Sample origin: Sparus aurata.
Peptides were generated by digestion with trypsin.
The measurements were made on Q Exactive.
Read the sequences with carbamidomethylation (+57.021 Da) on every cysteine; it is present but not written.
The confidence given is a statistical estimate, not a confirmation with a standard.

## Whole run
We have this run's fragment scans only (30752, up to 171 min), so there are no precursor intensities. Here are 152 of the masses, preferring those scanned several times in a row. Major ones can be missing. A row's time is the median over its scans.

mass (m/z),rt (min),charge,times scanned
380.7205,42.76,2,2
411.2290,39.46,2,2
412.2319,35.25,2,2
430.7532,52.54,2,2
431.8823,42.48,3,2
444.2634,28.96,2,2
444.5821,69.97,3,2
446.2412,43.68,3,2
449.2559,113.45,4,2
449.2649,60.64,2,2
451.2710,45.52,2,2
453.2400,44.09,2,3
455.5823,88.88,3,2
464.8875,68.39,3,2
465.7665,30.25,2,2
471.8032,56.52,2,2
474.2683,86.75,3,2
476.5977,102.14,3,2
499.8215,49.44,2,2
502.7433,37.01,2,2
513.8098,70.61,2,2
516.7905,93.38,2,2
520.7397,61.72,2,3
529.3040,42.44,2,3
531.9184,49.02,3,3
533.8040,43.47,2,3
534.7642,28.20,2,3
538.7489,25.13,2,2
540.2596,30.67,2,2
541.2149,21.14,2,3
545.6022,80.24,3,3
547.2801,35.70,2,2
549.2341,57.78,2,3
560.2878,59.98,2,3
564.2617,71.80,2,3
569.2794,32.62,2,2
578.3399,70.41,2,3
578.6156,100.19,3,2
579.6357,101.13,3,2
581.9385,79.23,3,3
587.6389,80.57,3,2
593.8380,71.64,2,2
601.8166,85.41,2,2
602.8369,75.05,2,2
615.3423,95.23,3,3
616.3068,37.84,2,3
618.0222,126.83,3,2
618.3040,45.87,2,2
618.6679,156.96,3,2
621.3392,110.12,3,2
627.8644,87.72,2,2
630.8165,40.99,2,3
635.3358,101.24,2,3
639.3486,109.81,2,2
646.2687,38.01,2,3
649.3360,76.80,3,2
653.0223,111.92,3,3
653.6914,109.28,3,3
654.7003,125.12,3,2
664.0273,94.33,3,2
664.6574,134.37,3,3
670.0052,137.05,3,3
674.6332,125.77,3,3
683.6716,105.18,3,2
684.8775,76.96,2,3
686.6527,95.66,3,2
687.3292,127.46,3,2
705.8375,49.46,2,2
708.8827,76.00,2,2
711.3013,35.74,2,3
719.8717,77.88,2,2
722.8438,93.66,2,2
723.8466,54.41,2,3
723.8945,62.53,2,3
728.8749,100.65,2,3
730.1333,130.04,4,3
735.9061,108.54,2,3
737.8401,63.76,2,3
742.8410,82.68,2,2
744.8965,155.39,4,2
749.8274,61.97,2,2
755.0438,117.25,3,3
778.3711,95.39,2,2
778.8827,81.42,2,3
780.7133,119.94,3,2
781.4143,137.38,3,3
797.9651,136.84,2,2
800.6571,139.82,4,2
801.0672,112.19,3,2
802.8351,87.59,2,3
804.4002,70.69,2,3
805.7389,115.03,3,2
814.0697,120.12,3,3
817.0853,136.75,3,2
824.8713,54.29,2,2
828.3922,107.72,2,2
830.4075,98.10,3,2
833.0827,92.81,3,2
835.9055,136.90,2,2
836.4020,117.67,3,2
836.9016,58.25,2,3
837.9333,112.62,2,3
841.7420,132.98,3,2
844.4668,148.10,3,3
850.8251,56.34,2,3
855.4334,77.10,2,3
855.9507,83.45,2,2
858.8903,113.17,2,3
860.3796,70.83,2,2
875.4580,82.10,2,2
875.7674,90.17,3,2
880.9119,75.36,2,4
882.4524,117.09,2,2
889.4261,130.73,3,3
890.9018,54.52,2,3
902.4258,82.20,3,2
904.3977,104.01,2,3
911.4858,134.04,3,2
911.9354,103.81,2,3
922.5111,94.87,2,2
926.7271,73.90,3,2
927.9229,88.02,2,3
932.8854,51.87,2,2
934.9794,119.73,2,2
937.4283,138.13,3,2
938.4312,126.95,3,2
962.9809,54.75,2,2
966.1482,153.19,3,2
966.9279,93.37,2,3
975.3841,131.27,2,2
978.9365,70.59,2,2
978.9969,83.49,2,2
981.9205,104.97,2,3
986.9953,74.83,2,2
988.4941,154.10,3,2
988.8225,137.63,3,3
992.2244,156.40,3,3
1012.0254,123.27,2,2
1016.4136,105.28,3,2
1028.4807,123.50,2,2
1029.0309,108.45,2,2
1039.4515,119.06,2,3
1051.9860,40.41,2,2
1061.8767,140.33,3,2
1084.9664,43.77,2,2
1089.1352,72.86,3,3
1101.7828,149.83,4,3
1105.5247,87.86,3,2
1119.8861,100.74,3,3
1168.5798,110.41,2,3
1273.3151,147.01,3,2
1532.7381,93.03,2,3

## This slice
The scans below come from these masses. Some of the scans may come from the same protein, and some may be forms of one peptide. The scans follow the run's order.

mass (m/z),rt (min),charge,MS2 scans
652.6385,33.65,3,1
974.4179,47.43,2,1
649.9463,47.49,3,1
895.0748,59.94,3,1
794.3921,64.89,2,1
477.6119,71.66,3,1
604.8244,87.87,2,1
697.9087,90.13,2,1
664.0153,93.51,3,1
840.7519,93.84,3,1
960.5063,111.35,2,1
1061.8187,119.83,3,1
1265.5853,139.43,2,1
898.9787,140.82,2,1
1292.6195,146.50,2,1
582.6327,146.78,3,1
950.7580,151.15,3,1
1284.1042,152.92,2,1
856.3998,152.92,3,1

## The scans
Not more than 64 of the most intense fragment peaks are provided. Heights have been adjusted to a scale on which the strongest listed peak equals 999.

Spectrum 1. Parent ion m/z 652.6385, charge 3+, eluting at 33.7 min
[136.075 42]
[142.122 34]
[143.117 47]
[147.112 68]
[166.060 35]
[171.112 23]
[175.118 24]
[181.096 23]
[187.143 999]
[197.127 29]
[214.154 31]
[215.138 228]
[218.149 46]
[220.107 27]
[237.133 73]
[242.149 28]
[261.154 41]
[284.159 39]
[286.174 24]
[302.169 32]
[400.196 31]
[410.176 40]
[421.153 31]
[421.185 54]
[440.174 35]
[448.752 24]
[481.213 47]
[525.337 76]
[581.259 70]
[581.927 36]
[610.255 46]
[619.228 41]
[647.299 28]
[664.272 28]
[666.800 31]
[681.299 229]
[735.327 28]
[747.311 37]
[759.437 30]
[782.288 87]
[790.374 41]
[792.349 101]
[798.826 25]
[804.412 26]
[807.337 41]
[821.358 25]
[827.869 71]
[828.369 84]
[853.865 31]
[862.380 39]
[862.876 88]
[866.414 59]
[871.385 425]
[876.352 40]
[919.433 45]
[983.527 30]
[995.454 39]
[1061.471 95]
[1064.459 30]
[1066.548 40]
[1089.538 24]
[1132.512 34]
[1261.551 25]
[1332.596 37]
Proposed peptide: TLSAGGHAEHEGKPYCNK
Confidence: 99%
Other candidates: none close
What each peak is: 187.143 a2, 871.385 y16++, 681.299 y5, 215.138 b2, 792.349 y14++, 862.876 y16-NH3++, 828.369 y15++ iso1, 827.869 y15++, 581.259 y16+++, 147.112 y1, 866.414 y7, 421.185 y3, 136.075 immonium Y, 261.154 y2, 284.159 b3-H2O, 995.454 y8, 862.380 y16-H2O++, 1332.596 y11, 1132.512 y9, 302.169 b3, 421.153 internal PYC, 666.800 y11++, 197.127 b2-H2O, 735.327 y12++, 664.272 y5-NH3, 1261.551 y10

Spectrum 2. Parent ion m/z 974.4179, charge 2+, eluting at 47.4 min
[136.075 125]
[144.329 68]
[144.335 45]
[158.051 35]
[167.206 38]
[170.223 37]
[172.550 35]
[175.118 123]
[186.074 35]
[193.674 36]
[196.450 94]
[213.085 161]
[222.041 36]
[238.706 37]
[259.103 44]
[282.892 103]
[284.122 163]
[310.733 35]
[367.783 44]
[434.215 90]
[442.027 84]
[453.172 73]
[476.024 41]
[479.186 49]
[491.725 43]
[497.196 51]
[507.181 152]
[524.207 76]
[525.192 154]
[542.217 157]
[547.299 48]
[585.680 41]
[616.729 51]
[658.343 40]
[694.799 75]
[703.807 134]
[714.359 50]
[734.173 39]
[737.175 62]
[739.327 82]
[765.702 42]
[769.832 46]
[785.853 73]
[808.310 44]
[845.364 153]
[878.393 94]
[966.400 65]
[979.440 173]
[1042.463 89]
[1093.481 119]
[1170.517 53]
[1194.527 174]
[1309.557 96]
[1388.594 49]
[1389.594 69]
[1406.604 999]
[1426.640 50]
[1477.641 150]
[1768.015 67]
Proposed peptide: GSNPDAPDTNTGNCLMQR
Confidence: 99%
Other candidates: none close
What each peak is: 1406.604 y12, 1194.527 y10, 979.440 y8, 284.122 internal PDA, 213.085 internal PD, 542.217 b6, 525.192 b6-NH3, 845.364 y15++, 1477.641 y13, 703.807 y12++, 175.118 y1, 1093.481 y9, 1309.557 y11, 878.393 y7, 434.215 y3, 739.327 y13++, 524.207 b6-H2O, 694.799 y12-H2O++, 453.172 b5-H2O, 1389.594 y12-H2O iso1, 1388.594 y12-H2O, 547.299 y4, 259.103 b3

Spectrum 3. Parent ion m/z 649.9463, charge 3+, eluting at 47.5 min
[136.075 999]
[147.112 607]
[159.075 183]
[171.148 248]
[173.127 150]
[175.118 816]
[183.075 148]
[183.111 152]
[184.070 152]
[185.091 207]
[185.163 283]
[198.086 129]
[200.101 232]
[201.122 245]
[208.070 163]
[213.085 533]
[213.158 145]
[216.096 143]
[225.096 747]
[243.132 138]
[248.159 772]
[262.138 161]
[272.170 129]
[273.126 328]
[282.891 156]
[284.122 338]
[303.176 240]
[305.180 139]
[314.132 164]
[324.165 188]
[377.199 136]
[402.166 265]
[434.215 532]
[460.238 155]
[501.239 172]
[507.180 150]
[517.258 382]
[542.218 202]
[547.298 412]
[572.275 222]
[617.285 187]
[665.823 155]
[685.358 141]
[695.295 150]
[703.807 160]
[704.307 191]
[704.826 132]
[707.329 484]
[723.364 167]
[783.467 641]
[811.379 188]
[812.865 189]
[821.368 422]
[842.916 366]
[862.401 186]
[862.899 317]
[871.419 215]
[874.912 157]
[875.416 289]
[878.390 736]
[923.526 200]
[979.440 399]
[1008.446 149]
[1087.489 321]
The same neutral mass as scan 2, in a different charge state and at about the same time. Shared peaks include scan 2's b6, y1, y3, y4, y7, y8 and y12++.
Proposed peptide: GSNPDAPDTNTGNCLMQR
Confidence: 99%
Other candidates: none close
What each peak is: 175.118 y1, 878.390 y7, 434.215 y3, 707.329 y5, 821.368 y6, 547.298 y4, 979.440 y8, 284.122 internal PDA, 303.176 y2, 542.218 b6, 704.307 y12++ iso1, 314.132 internal PDT, 703.807 y12++, 695.295 y12-NH3++
Probable co-eluting peptide: VLTDGELAPNDR, charge 2, m/z 650.33; its peaks: 213.158 b2, 501.239 y4, 572.275 y5, 685.358 y6, 871.419 y8, 1087.489 y10

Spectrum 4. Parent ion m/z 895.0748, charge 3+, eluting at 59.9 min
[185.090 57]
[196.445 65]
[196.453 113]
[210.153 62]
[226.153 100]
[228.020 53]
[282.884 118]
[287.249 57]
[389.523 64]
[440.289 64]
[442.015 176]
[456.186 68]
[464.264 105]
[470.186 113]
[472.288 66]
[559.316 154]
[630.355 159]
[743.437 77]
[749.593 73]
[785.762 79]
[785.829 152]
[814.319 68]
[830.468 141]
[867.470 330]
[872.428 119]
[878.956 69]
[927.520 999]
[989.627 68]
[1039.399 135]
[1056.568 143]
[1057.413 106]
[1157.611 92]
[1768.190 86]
Proposed peptide: ESQNADSHSTPEENTEPSLASPLSR
Confidence: 90%
Other candidates: none close
What each peak is: 927.520 y9, 630.355 y6, 559.316 y5, 1056.568 y10, 830.468 y8, 1039.399 b10-H2O, 470.186 internal PEEN, 1057.413 b10, 464.264 y9++, 1157.611 y11, 743.437 y7, 814.319 b15++, 472.288 y4, 185.090 internal PS

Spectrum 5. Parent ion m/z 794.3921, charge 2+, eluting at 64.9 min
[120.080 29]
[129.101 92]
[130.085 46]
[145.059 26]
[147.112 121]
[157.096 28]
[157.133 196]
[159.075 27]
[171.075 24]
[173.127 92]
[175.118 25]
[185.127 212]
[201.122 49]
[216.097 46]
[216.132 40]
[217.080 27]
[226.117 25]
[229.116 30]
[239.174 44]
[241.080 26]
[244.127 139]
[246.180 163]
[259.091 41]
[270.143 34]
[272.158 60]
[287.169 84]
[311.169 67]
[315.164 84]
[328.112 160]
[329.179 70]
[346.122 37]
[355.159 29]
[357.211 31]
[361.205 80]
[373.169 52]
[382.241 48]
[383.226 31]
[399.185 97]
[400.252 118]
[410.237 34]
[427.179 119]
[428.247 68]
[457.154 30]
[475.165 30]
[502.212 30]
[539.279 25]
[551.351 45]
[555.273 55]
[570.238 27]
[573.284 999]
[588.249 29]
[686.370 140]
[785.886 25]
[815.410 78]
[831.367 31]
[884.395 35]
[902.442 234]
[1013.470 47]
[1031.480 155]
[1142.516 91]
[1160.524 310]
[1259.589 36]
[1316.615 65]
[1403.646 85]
Proposed peptide: LASGVEESEIPDDVK
Confidence: 99%
Other candidates: none close
What each peak is: 573.284 y5, 1160.524 y10, 902.442 y8, 185.127 b2, 157.133 a2, 246.180 y2, 328.112 internal PDD, 1031.480 y9, 686.370 y6, 244.127 internal SGV, 147.112 y1, 427.179 internal PDDV, 400.252 a5, 129.101 y1-H2O, 1142.516 y10-H2O, 1403.646 y13, 315.164 internal ASGV, 361.205 y3, 815.410 y7, 329.179 b4, 428.247 b5, 311.169 b4-H2O, 1316.615 y12, 272.158 b3, 555.273 y5-H2O, 373.169 internal SGVE, 201.122 internal VE-CO, 1013.470 y9-H2O, 216.097 internal ASG, 130.085 y1-NH3, 259.091 internal EE, 346.122 internal EES, 1259.589 y11, 884.395 b9-H2O, 410.237 b5-H2O, 229.116 internal VE, 475.165 internal EESE, 157.096 internal GV, 159.075 internal AS, 217.080 internal ES, 241.080 internal EE-H2O, 145.059 internal SG, 539.279 b6-H2O, 226.117 internal SGV-H2O

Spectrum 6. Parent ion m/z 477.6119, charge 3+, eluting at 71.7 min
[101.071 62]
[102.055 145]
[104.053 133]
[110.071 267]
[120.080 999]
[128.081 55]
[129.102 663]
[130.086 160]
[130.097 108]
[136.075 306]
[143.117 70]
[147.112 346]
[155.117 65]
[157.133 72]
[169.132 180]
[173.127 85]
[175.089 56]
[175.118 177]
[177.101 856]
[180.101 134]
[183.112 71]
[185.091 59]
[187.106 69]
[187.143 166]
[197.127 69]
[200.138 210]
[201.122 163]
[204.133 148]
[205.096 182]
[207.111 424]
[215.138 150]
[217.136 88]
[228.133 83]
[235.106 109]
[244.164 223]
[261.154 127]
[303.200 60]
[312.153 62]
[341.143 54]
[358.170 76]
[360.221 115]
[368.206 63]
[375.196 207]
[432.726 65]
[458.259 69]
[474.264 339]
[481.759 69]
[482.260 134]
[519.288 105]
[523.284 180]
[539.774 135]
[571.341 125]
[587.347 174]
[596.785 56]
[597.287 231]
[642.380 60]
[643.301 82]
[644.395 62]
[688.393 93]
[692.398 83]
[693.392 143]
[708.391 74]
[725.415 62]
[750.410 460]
Proposed peptide: KLESIATTLVNNK
Confidence: 99%
Other candidates: none close
What each peak is: 129.102 y1-H2O, 147.112 y1, 474.264 y4, 375.196 y3, 587.347 y5, 130.086 y1-NH3, 102.055 immonium E, 261.154 y2, 571.341 b5, 688.393 y6, 358.170 y3-NH3, 458.259 b4, 725.415 b7-H2O, 642.380 b6

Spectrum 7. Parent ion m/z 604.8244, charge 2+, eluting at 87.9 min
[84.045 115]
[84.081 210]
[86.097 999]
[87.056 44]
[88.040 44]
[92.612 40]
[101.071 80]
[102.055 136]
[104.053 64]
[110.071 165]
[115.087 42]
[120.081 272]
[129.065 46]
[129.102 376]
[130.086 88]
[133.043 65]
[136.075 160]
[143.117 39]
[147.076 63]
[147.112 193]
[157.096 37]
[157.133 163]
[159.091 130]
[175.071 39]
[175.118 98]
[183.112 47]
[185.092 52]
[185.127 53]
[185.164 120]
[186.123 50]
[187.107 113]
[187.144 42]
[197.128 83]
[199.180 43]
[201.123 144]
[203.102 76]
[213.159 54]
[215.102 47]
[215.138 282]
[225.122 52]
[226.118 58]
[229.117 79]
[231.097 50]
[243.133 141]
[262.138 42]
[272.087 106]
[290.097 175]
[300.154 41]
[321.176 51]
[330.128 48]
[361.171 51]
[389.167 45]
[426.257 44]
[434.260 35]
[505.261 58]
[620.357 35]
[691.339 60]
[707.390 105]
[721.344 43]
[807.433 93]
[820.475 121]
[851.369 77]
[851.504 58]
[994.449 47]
Proposed peptide: SSDVLSSVLSSK
Confidence: 99%
Other candidates: none close
What each peak is: 86.097 immonium L/I, 129.102 y1-H2O, 84.081 immonium K-NH3, 147.112 y1, 290.097 b3, 820.475 y8, 272.087 b3-H2O, 707.390 y7, 130.086 y1-NH3, 147.076 a2, 361.171 a4, 321.176 y3, 389.167 b4, 88.040 immonium D, 175.071 b2, 620.357 y6, 434.260 y4

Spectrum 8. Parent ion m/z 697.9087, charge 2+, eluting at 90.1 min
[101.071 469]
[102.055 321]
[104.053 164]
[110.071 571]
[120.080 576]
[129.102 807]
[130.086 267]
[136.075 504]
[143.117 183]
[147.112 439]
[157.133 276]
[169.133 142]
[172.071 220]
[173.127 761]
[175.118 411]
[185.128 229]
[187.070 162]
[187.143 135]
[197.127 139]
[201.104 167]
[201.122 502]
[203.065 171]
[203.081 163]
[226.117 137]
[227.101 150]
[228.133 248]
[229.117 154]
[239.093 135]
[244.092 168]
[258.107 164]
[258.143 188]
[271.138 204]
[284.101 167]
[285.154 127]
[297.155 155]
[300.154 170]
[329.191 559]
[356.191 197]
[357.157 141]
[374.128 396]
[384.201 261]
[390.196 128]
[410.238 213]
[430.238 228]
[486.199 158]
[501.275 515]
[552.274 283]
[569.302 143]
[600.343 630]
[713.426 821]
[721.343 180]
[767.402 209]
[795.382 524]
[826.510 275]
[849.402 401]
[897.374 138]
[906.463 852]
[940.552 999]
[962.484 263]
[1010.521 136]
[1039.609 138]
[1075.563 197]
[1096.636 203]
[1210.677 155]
Proposed peptide: LANGVNILVATPGR
Confidence: 99%
Other candidates: none close
What each peak is: 940.552 y9, 713.426 y7, 600.343 y6, 329.191 y3, 501.275 y5, 175.118 y1, 552.274 b6-NH3, 157.133 a2, 826.510 y8, 185.128 b2, 430.238 y4, 271.138 internal NGV, 1096.636 y11, 356.191 b4, 1210.677 y12, 569.302 b6

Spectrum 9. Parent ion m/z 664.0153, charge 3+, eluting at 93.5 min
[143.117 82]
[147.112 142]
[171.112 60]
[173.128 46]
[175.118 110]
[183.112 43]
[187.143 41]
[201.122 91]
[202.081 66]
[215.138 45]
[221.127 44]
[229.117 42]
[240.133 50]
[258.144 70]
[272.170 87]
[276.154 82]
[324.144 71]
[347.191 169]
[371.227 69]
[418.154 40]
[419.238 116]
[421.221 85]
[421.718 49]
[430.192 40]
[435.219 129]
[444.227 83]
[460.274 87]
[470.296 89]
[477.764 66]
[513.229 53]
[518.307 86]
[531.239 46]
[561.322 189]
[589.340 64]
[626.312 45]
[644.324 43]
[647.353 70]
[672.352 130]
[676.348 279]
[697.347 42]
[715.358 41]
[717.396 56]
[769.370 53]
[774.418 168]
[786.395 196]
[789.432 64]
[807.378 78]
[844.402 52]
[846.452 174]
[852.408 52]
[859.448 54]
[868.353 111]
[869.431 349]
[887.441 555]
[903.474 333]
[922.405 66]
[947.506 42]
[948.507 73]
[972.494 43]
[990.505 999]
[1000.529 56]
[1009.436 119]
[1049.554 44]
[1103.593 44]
Proposed peptide: KLEVSDNTISGGLDTLAEK
Confidence: 99%
Other candidates: none close
What each peak is: 990.505 y10, 887.441 b8, 869.431 b8-H2O, 903.474 y9, 676.348 y6, 786.395 b7, 561.322 y5, 846.452 y8, 347.191 y3, 147.112 y1, 672.352 b6, 435.219 b8-H2O++, 201.122 internal IS, 470.296 b4, 460.274 y4, 444.227 b8++, 276.154 y2, 143.117 internal GL-CO, 258.144 y2-H2O, 371.227 b3, 202.081 internal SGG, 789.432 y7, 171.112 internal GL, 1000.529 b9, 859.448 a8, 769.370 b7-NH3, 173.128 internal IS-CO, 215.138 internal TI, 1103.593 y11, 972.494 y10-H2O, 183.112 internal IS-H2O, 229.117 internal EV, 187.143 internal TI-CO, 715.358 b14++, 418.154 internal SDNT

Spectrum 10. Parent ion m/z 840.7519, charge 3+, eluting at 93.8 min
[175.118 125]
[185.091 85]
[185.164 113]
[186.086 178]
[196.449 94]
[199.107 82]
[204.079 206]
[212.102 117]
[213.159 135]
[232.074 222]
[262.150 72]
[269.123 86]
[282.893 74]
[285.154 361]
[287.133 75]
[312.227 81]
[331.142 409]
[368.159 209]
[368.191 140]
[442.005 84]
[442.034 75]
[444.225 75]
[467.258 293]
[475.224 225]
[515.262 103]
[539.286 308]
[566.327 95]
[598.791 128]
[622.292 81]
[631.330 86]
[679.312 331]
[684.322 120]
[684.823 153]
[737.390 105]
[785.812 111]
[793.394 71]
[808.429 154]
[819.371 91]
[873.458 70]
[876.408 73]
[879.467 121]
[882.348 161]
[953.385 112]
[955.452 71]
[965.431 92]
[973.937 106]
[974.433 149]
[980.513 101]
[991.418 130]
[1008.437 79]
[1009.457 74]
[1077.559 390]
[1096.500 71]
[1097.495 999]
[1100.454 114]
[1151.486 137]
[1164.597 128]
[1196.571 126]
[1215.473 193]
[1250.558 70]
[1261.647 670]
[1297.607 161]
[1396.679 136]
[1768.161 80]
Proposed peptide: CAVLAAQTTGQGTPSPTAANTFISR
Confidence: 99%
Other candidates: none close
What each peak is: 1261.647 y12, 331.142 b3, 1077.559 y10, 539.286 y10++, 232.074 b2, 204.079 a2, 808.429 y7, 1164.597 y11, 175.118 y1, 879.467 y8, 737.390 y6, 515.262 b5, 980.513 y9, 269.123 internal TGQ-H2O, 631.330 y12++, 444.225 b4, 287.133 internal TGQ, 262.150 y2

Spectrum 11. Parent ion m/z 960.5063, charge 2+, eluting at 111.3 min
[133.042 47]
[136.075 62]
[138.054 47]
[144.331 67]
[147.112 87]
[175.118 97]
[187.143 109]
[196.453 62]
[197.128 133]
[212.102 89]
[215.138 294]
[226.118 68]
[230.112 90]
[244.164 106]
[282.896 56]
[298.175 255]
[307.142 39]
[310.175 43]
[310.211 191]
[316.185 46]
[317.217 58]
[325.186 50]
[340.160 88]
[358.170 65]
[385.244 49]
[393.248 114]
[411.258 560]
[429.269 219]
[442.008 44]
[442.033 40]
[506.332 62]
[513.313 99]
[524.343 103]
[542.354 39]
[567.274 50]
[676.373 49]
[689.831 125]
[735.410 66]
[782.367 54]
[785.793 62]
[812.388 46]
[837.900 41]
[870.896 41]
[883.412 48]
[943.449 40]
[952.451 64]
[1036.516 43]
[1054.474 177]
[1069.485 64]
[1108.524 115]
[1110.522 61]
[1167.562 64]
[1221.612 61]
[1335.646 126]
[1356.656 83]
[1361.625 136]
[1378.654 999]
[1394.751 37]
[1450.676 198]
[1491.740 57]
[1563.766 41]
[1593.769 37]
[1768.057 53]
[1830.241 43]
Proposed peptide: ITLTIPNLGNTSQQEYK
Confidence: 99%
Other candidates: none close
What each peak is: 1378.654 y12, 411.258 b4-H2O, 215.138 b2, 298.175 internal TLT-H2O, 429.269 b4, 310.211 b3-H2O, 1054.474 y9, 1361.625 y12-NH3, 197.128 b2-H2O, 689.831 y12++, 187.143 a2, 524.343 b5-H2O, 212.102 internal PN, 147.112 y1, 1167.562 y10, 136.075 immonium Y, 1491.740 y13, 782.367 y6, 567.274 y4, 325.186 internal IPN, 883.412 y7, 316.185 internal TLT, 310.175 y2, 542.354 b5
Probable co-eluting peptide: AGTQIDNIEEDFRDGLK, charge 2, m/z 960.97; its peaks: 230.112 b3, 317.217 y3, 358.170 b4, 735.410 y6, 1108.524 y9, 1221.612 y10, 1335.646 y11, 1450.676 y12, 1563.766 y13

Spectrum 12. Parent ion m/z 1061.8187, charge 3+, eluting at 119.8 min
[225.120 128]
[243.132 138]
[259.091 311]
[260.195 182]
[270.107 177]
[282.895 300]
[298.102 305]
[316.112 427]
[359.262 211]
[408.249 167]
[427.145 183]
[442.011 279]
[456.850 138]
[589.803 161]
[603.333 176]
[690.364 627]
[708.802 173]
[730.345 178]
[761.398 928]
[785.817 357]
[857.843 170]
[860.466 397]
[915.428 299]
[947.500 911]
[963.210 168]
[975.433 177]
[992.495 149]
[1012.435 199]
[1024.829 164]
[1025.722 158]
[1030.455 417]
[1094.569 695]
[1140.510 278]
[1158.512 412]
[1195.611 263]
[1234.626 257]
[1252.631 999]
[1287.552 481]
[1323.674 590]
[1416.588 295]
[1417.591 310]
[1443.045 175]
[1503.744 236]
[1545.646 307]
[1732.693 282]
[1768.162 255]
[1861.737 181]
Proposed peptide: ELTDRNWDQEEEGEEAGTFSVASEDVLK
Confidence: 90%
Other candidates: none close
What each peak is: 1252.631 y12, 761.398 y7, 947.500 y9, 1094.569 y10, 690.364 y6, 1323.674 y13, 1287.552 b10, 316.112 internal EEG, 1030.455 b8, 1158.512 b9, 860.466 y8, 259.091 internal EE, 1417.591 b11 iso1, 1545.646 b12, 298.102 internal EEG-H2O, 915.428 b7, 1416.588 b11, 1140.510 b9-H2O, 1195.611 y11, 1234.626 y12-H2O, 359.262 y3, 1012.435 b8-H2O, 260.195 y2, 603.333 y5, 708.802 b11++, 857.843 b14-NH3++, 589.803 y11-NH3++, 243.132 b2, 225.120 b2-H2O

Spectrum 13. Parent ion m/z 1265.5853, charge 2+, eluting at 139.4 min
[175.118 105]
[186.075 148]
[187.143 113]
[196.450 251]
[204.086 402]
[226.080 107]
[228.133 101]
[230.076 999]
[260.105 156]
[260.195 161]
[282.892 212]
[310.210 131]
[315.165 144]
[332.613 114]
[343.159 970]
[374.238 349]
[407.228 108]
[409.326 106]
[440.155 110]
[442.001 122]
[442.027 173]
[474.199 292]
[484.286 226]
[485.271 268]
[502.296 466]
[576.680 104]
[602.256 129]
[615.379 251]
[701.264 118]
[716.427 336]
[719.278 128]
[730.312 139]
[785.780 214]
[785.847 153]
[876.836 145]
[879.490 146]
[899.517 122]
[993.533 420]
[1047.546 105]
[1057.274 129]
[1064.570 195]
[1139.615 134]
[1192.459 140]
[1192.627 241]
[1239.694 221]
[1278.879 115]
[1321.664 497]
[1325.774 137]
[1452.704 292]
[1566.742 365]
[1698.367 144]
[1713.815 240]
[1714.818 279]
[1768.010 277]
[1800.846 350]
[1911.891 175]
Proposed peptide: DNLMQQSFNMEQANYTIQNLK
Confidence: 99%
Other candidates: none close
What each peak is: 230.076 b2, 343.159 b3, 1321.664 y11, 502.296 y4, 993.533 y8, 1566.742 y13, 1800.846 y15, 374.238 y3, 716.427 y6, 474.199 b4, 1452.704 y12, 1714.818 y14 iso1, 485.271 y4-NH3, 615.379 y5, 1192.627 y10, 1713.815 y14, 484.286 y4-H2O, 1064.570 y9, 1911.891 y16-NH3, 260.195 y2, 260.105 internal MQ, 879.490 y7, 315.165 a3, 1192.459 b10-NH3, 730.312 b6, 602.256 b5, 1047.546 y9-NH3, 228.133 internal NL

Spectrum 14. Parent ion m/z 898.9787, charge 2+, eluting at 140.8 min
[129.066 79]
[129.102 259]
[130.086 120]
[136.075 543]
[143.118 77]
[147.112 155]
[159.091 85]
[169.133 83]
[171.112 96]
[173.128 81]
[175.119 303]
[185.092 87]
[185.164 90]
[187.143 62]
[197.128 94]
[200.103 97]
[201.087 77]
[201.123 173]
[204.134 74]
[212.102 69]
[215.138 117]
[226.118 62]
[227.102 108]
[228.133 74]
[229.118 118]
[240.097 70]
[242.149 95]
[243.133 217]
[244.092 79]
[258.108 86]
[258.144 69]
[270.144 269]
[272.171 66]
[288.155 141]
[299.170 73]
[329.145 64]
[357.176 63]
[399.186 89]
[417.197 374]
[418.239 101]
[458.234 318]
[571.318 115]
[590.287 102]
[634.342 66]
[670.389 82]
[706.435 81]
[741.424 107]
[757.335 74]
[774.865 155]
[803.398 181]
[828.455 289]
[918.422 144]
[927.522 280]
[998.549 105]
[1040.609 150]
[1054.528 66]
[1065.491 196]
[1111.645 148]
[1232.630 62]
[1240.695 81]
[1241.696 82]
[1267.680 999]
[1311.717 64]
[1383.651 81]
Proposed peptide: LDQEAEALVSAVLPADR
Confidence: 90%
Other candidates: none close
What each peak is: 458.234 y4, 175.119 y1, 828.455 y8, 927.522 y9, 201.123 a2, 1040.609 y10, 1111.645 y11, 229.118 b2, 571.318 y5, 741.424 y7, 1241.696 y12 iso1, 670.389 y6, 1240.695 y12, 757.335 b7, 258.144 internal VSA, 329.145 internal QEA, 1311.717 y13, 357.176 b3
Probable co-eluting peptide: AQALDRDGNLVDDFVFDGGVGDVGSR, charge 3, m/z 898.76; its peaks: 200.103 b2, 418.239 y4, 590.287 y6, 803.398 y9, 918.422 y10, 1054.528 b10, 1065.491 y11, 1383.651 b13

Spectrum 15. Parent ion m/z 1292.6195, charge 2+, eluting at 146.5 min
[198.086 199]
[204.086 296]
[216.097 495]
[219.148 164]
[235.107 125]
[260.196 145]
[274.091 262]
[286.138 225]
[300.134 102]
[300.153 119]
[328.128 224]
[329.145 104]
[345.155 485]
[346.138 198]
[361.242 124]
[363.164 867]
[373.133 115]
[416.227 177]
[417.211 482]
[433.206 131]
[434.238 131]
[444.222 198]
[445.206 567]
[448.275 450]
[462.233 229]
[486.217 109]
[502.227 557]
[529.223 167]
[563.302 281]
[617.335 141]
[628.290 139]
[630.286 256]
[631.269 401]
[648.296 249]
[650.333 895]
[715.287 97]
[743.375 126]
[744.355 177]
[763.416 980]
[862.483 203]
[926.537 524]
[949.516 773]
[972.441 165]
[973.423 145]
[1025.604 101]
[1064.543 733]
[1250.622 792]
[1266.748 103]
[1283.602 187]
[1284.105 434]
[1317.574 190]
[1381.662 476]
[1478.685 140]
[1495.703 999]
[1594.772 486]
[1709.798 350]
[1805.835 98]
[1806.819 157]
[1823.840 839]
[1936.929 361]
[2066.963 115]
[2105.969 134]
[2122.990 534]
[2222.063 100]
Proposed peptide: QSFVGEINDVNMWDSVLSDSTIK
Confidence: 99%
Other candidates: none close
What each peak is: 1495.703 y13, 763.416 y7, 650.333 y6, 363.164 b3, 1823.840 y16, 1250.622 y11, 949.516 y9, 1064.543 y10, 445.206 b4-NH3, 502.227 b5-NH3, 2122.990 y19, 216.097 b2, 1594.772 y14, 345.155 b3-H2O, 1381.662 y12, 448.275 y4, 1284.105 precursor-NH3++, 631.269 b6-NH3, 1936.929 y17, 1709.798 y15, 563.302 y5, 630.286 b6-H2O, 648.296 b6, 462.233 b4, 286.138 internal VGE, 862.483 y8, 198.086 b2-H2O, 444.222 b4-H2O, 346.138 b3-NH3, 1317.574 b12-NH3, 1283.602 precursor-H2O++, 744.355 b7-NH3, 972.441 b9-H2O, 1806.819 y16-NH3, 973.423 b9-NH3, 260.196 y2, 1478.685 y13-NH3, 2105.969 y19-NH3, 433.206 internal FVGE, 434.238 a4, 743.375 b7-H2O, 235.107 internal SF, 361.242 y3, 300.153 internal GEI, 329.145 internal NDV, 2222.063 y20, 1805.835 y16-H2O

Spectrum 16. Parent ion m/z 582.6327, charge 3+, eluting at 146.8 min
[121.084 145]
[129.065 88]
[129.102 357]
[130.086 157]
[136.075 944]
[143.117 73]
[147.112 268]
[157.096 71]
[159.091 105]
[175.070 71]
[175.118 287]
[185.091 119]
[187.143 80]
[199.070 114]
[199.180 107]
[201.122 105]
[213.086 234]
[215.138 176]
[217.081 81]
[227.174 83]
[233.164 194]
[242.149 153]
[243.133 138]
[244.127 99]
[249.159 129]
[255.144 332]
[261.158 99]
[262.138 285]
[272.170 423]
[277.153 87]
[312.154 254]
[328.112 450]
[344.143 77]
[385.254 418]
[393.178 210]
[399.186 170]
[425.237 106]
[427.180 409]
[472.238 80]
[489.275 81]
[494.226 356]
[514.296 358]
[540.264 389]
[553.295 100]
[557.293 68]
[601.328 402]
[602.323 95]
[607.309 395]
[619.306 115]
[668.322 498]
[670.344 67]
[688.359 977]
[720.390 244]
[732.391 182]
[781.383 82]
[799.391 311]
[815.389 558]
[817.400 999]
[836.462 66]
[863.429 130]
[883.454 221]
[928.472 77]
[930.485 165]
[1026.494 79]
Proposed peptide: LFKDDIMYLLTMDK
Confidence: 99%
Other candidates: none close
What each peak is: 136.075 immonium Y, 607.309 y5, 129.102 y1-H2O, 494.226 y4, 262.138 y2, 147.112 y1, 720.390 y6, 883.454 y7, 393.178 y3, 233.164 a2, 732.391 b6, 130.086 y1-NH3, 863.429 b7, 619.306 b5, 261.158 b2, 244.127 y2-H2O, 472.238 internal KDDI, 1026.494 b8, 344.143 internal DDI
Probable co-eluting peptide: DPDVLQFLESSELPR, charge 3, m/z 582.30; its peaks: 175.118 y1, 213.086 b2, 272.170 y2, 328.112 b3, 385.254 y3, 427.180 b4, 514.296 y4, 540.264 b5, 601.328 y5, 668.322 b6, 688.359 y6, 815.389 b7, 817.400 y7, 928.472 b8, 930.485 y8

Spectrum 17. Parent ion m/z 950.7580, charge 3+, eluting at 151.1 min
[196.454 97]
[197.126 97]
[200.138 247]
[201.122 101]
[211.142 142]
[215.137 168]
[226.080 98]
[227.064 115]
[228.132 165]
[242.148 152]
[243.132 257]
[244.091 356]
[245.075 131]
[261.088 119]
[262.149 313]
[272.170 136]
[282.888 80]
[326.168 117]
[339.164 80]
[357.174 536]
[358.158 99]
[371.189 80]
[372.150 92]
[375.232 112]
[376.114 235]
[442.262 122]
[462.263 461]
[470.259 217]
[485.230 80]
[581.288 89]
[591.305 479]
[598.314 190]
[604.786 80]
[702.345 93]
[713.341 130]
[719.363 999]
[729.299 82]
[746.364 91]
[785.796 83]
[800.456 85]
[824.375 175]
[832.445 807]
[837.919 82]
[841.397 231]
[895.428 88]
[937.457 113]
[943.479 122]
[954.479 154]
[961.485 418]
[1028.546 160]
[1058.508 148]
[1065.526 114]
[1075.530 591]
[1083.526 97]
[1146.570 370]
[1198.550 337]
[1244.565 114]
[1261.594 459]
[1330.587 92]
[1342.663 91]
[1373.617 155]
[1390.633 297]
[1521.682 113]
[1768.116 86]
Proposed peptide: IENIQDQLEDMMEDANEIQESLSR
Confidence: 90%
Other candidates: none close
What each peak is: 719.363 y6, 832.445 y7, 1075.530 y9, 357.174 b3, 591.305 y5, 462.263 y4, 1261.594 y11, 961.485 y8, 1146.570 y10, 244.091 internal EN, 1198.550 b10, 262.149 y2, 1390.633 y12, 243.132 b2, 200.138 internal NI-CO, 376.114 internal EDM, 841.397 b7, 470.259 b4, 598.314 b5, 824.375 b7-NH3, 215.137 a2, 228.132 internal NI, 1373.617 y12-NH3, 954.479 b8, 242.148 internal IQ, 1058.508 y9-NH3, 245.075 internal ED, 713.341 b6, 442.262 a4, 943.479 y8-H2O, 261.088 internal ME, 227.064 internal ED-H2O, 1244.565 y11-NH3, 937.457 b8-NH3, 1521.682 y13, 375.232 y3, 201.122 internal SL, 358.158 internal LED, 226.080 internal EN-H2O, 1083.526 b9, 372.150 internal QDQ, 581.288 b5-NH3, 485.230 internal ENIQ, 371.189 internal QLE, 339.164 b3-H2O

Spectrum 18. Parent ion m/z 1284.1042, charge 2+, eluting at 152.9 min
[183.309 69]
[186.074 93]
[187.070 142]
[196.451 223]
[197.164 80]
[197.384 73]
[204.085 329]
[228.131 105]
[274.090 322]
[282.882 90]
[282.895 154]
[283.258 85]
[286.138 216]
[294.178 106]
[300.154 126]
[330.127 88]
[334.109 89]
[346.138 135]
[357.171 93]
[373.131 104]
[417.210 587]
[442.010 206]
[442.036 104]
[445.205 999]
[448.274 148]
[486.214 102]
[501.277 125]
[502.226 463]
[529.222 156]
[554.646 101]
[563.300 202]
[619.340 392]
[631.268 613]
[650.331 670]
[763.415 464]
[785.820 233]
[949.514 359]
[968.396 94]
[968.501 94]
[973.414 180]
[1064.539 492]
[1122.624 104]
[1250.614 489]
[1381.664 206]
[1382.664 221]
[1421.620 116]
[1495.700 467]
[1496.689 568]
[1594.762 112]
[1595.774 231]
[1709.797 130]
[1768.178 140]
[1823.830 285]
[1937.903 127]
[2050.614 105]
Against scan 15, this peptide measures about 17.03 Da lighter. Recurring here: scan 15's y9, y10, y11, y12, y13, y14, y15 and y16. Moved by the same mass: that scan's b3 to 346.138, b4 to 445.205, b6 to 631.268.
Proposed peptide: [-17.0265]-QSFVGEINDVNMWDSVLSDSTIK
Confidence: 99%
Other candidates: none close
What each peak is: 445.205 b4, 650.331 y6, 631.268 b6, 417.210 a4, 1064.539 y10, 1250.614 y11, 1495.700 y13, 763.415 y7, 502.226 b5, 949.514 y9, 1823.830 y16, 1382.664 y12 iso1, 286.138 internal VGE, 1381.664 y12, 563.300 y5, 973.414 b9, 448.274 y4, 187.070 internal GE, 346.138 b3, 1709.797 y15, 300.154 internal GEI, 1594.762 y14, 228.131 internal IN, 357.171 internal EIN

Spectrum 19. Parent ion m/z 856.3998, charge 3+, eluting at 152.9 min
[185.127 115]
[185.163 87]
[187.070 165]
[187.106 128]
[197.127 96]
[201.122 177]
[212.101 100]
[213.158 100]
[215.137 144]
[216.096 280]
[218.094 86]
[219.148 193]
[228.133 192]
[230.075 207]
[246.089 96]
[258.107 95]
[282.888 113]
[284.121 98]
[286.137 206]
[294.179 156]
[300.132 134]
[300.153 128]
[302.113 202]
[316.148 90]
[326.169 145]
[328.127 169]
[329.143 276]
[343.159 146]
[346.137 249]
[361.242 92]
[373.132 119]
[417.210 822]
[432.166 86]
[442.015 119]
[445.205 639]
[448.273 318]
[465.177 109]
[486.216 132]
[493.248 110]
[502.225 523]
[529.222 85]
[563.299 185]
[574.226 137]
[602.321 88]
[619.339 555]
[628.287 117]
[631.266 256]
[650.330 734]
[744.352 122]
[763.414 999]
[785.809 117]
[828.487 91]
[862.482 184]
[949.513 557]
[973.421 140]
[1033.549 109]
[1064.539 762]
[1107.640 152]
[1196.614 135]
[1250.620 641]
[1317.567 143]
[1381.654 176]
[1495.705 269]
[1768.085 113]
The same neutral mass as scan 18, in a different charge state and at about the same time. The peaks in common include scan 18's y5, y6, y7, y9, y10, y11, y12 and y13.
Proposed peptide: [-17.0265]-QSFVGEINDVNMWDSVLSDSTIK
Confidence: 99%
Other candidates: none close
What each peak is: 763.414 y7, 417.210 a4, 1064.539 y10, 650.330 y6, 1250.620 y11, 445.205 b4, 949.513 y9, 502.225 b5, 448.273 y4, 329.143 internal NDV, 1495.705 y13, 631.266 b6, 346.137 b3, 230.075 internal ND, 286.137 internal VGE, 302.113 internal WD, 228.133 internal IN, 563.299 y5, 862.482 y8, 201.122 internal LS, 1381.654 y12, 328.127 b3-H2O, 187.070 internal GE, 343.159 internal IND, 215.137 internal TI, 1317.567 b12, 973.421 b9, 187.106 internal SV, 300.153 internal GEI, 744.352 b7, 213.158 internal VL, 246.089 internal NM, 197.127 internal TI-H2O, 361.242 y3, 316.148 internal LSD, 185.163 internal VL-CO, 218.094 internal NM-CO, 432.166 internal NMW

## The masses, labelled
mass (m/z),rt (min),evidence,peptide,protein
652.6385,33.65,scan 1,TLSAGGHAEHEGKPYCNK,crip1
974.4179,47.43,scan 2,GSNPDAPDTNTGNCLMQR,ANKFY1
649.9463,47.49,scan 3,GSNPDAPDTNTGNCLMQR,ANKFY1
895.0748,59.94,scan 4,ESQNADSHSTPEENTEPSLASPLSR,ABRAXAS2
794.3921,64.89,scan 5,LASGVEESEIPDDVK,oxsr1
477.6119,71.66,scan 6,KLESIATTLVNNK,ANKFY1
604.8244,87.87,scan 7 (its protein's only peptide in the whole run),SSDVLSSVLSSK,NLR family CARD domain-containing protein 3-like (A0A671UF25) (rests on one peptide)
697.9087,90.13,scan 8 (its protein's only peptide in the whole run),LANGVNILVATPGR,DDX18 (rests on one peptide)
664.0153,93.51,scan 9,KLEVSDNTISGGLDTLAEK,Acidic leucine-rich nuclear phosphoprotein 32 family member (A0A671V0R0)
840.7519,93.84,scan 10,CAVLAAQTTGQGTPSPTAANTFISR,ANKFY1
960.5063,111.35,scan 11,ITLTIPNLGNTSQQEYK,ABRAXAS2
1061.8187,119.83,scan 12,ELTDRNWDQEEEGEEAGTFSVASEDVLK,NUP50
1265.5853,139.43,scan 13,DNLMQQSFNMEQANYTIQNLK,CHMP5
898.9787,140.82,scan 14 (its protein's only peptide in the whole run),LDQEAEALVSAVLPADR,PTPA (rests on one peptide)
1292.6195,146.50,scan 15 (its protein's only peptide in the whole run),QSFVGEINDVNMWDSVLSDSTIK,Pentraxin family member (A0A671X312) (rests on one peptide)
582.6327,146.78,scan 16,LFKDDIMYLLTMDK,UBA2
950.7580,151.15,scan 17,IENIQDQLEDMMEDANEIQESLSR,CHMP5
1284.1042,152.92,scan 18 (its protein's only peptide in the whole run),[-17.0265]-QSFVGEINDVNMWDSVLSDSTIK,Pentraxin family member (A0A671X312) (rests on one peptide)
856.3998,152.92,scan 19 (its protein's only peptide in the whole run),[-17.0265]-QSFVGEINDVNMWDSVLSDSTIK,Pentraxin family member (A0A671X312) (rests on one peptide)

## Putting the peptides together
- Scans 2, 3, 6 and 10: 3 peptides of Ankyrin repeat and FYVE domain containing 1 (ANKFY1, A0A671U098). These scans cover residues 35-59, 273-285 and 454-471 of its 1167 residues.
- Scans 4 and 11: 2 peptides of Abraxas 2, BRISC complex subunit (ABRAXAS2, A0A671TRD2). These scans cover residues 159-175 and 265-289 of its 452 residues.
- Scans 13 and 17: 2 peptides of Charged multivesicular body protein 5 (CHMP5, A0A671TTD7). These scans cover residues 80-100 and 128-151 of its 220 residues.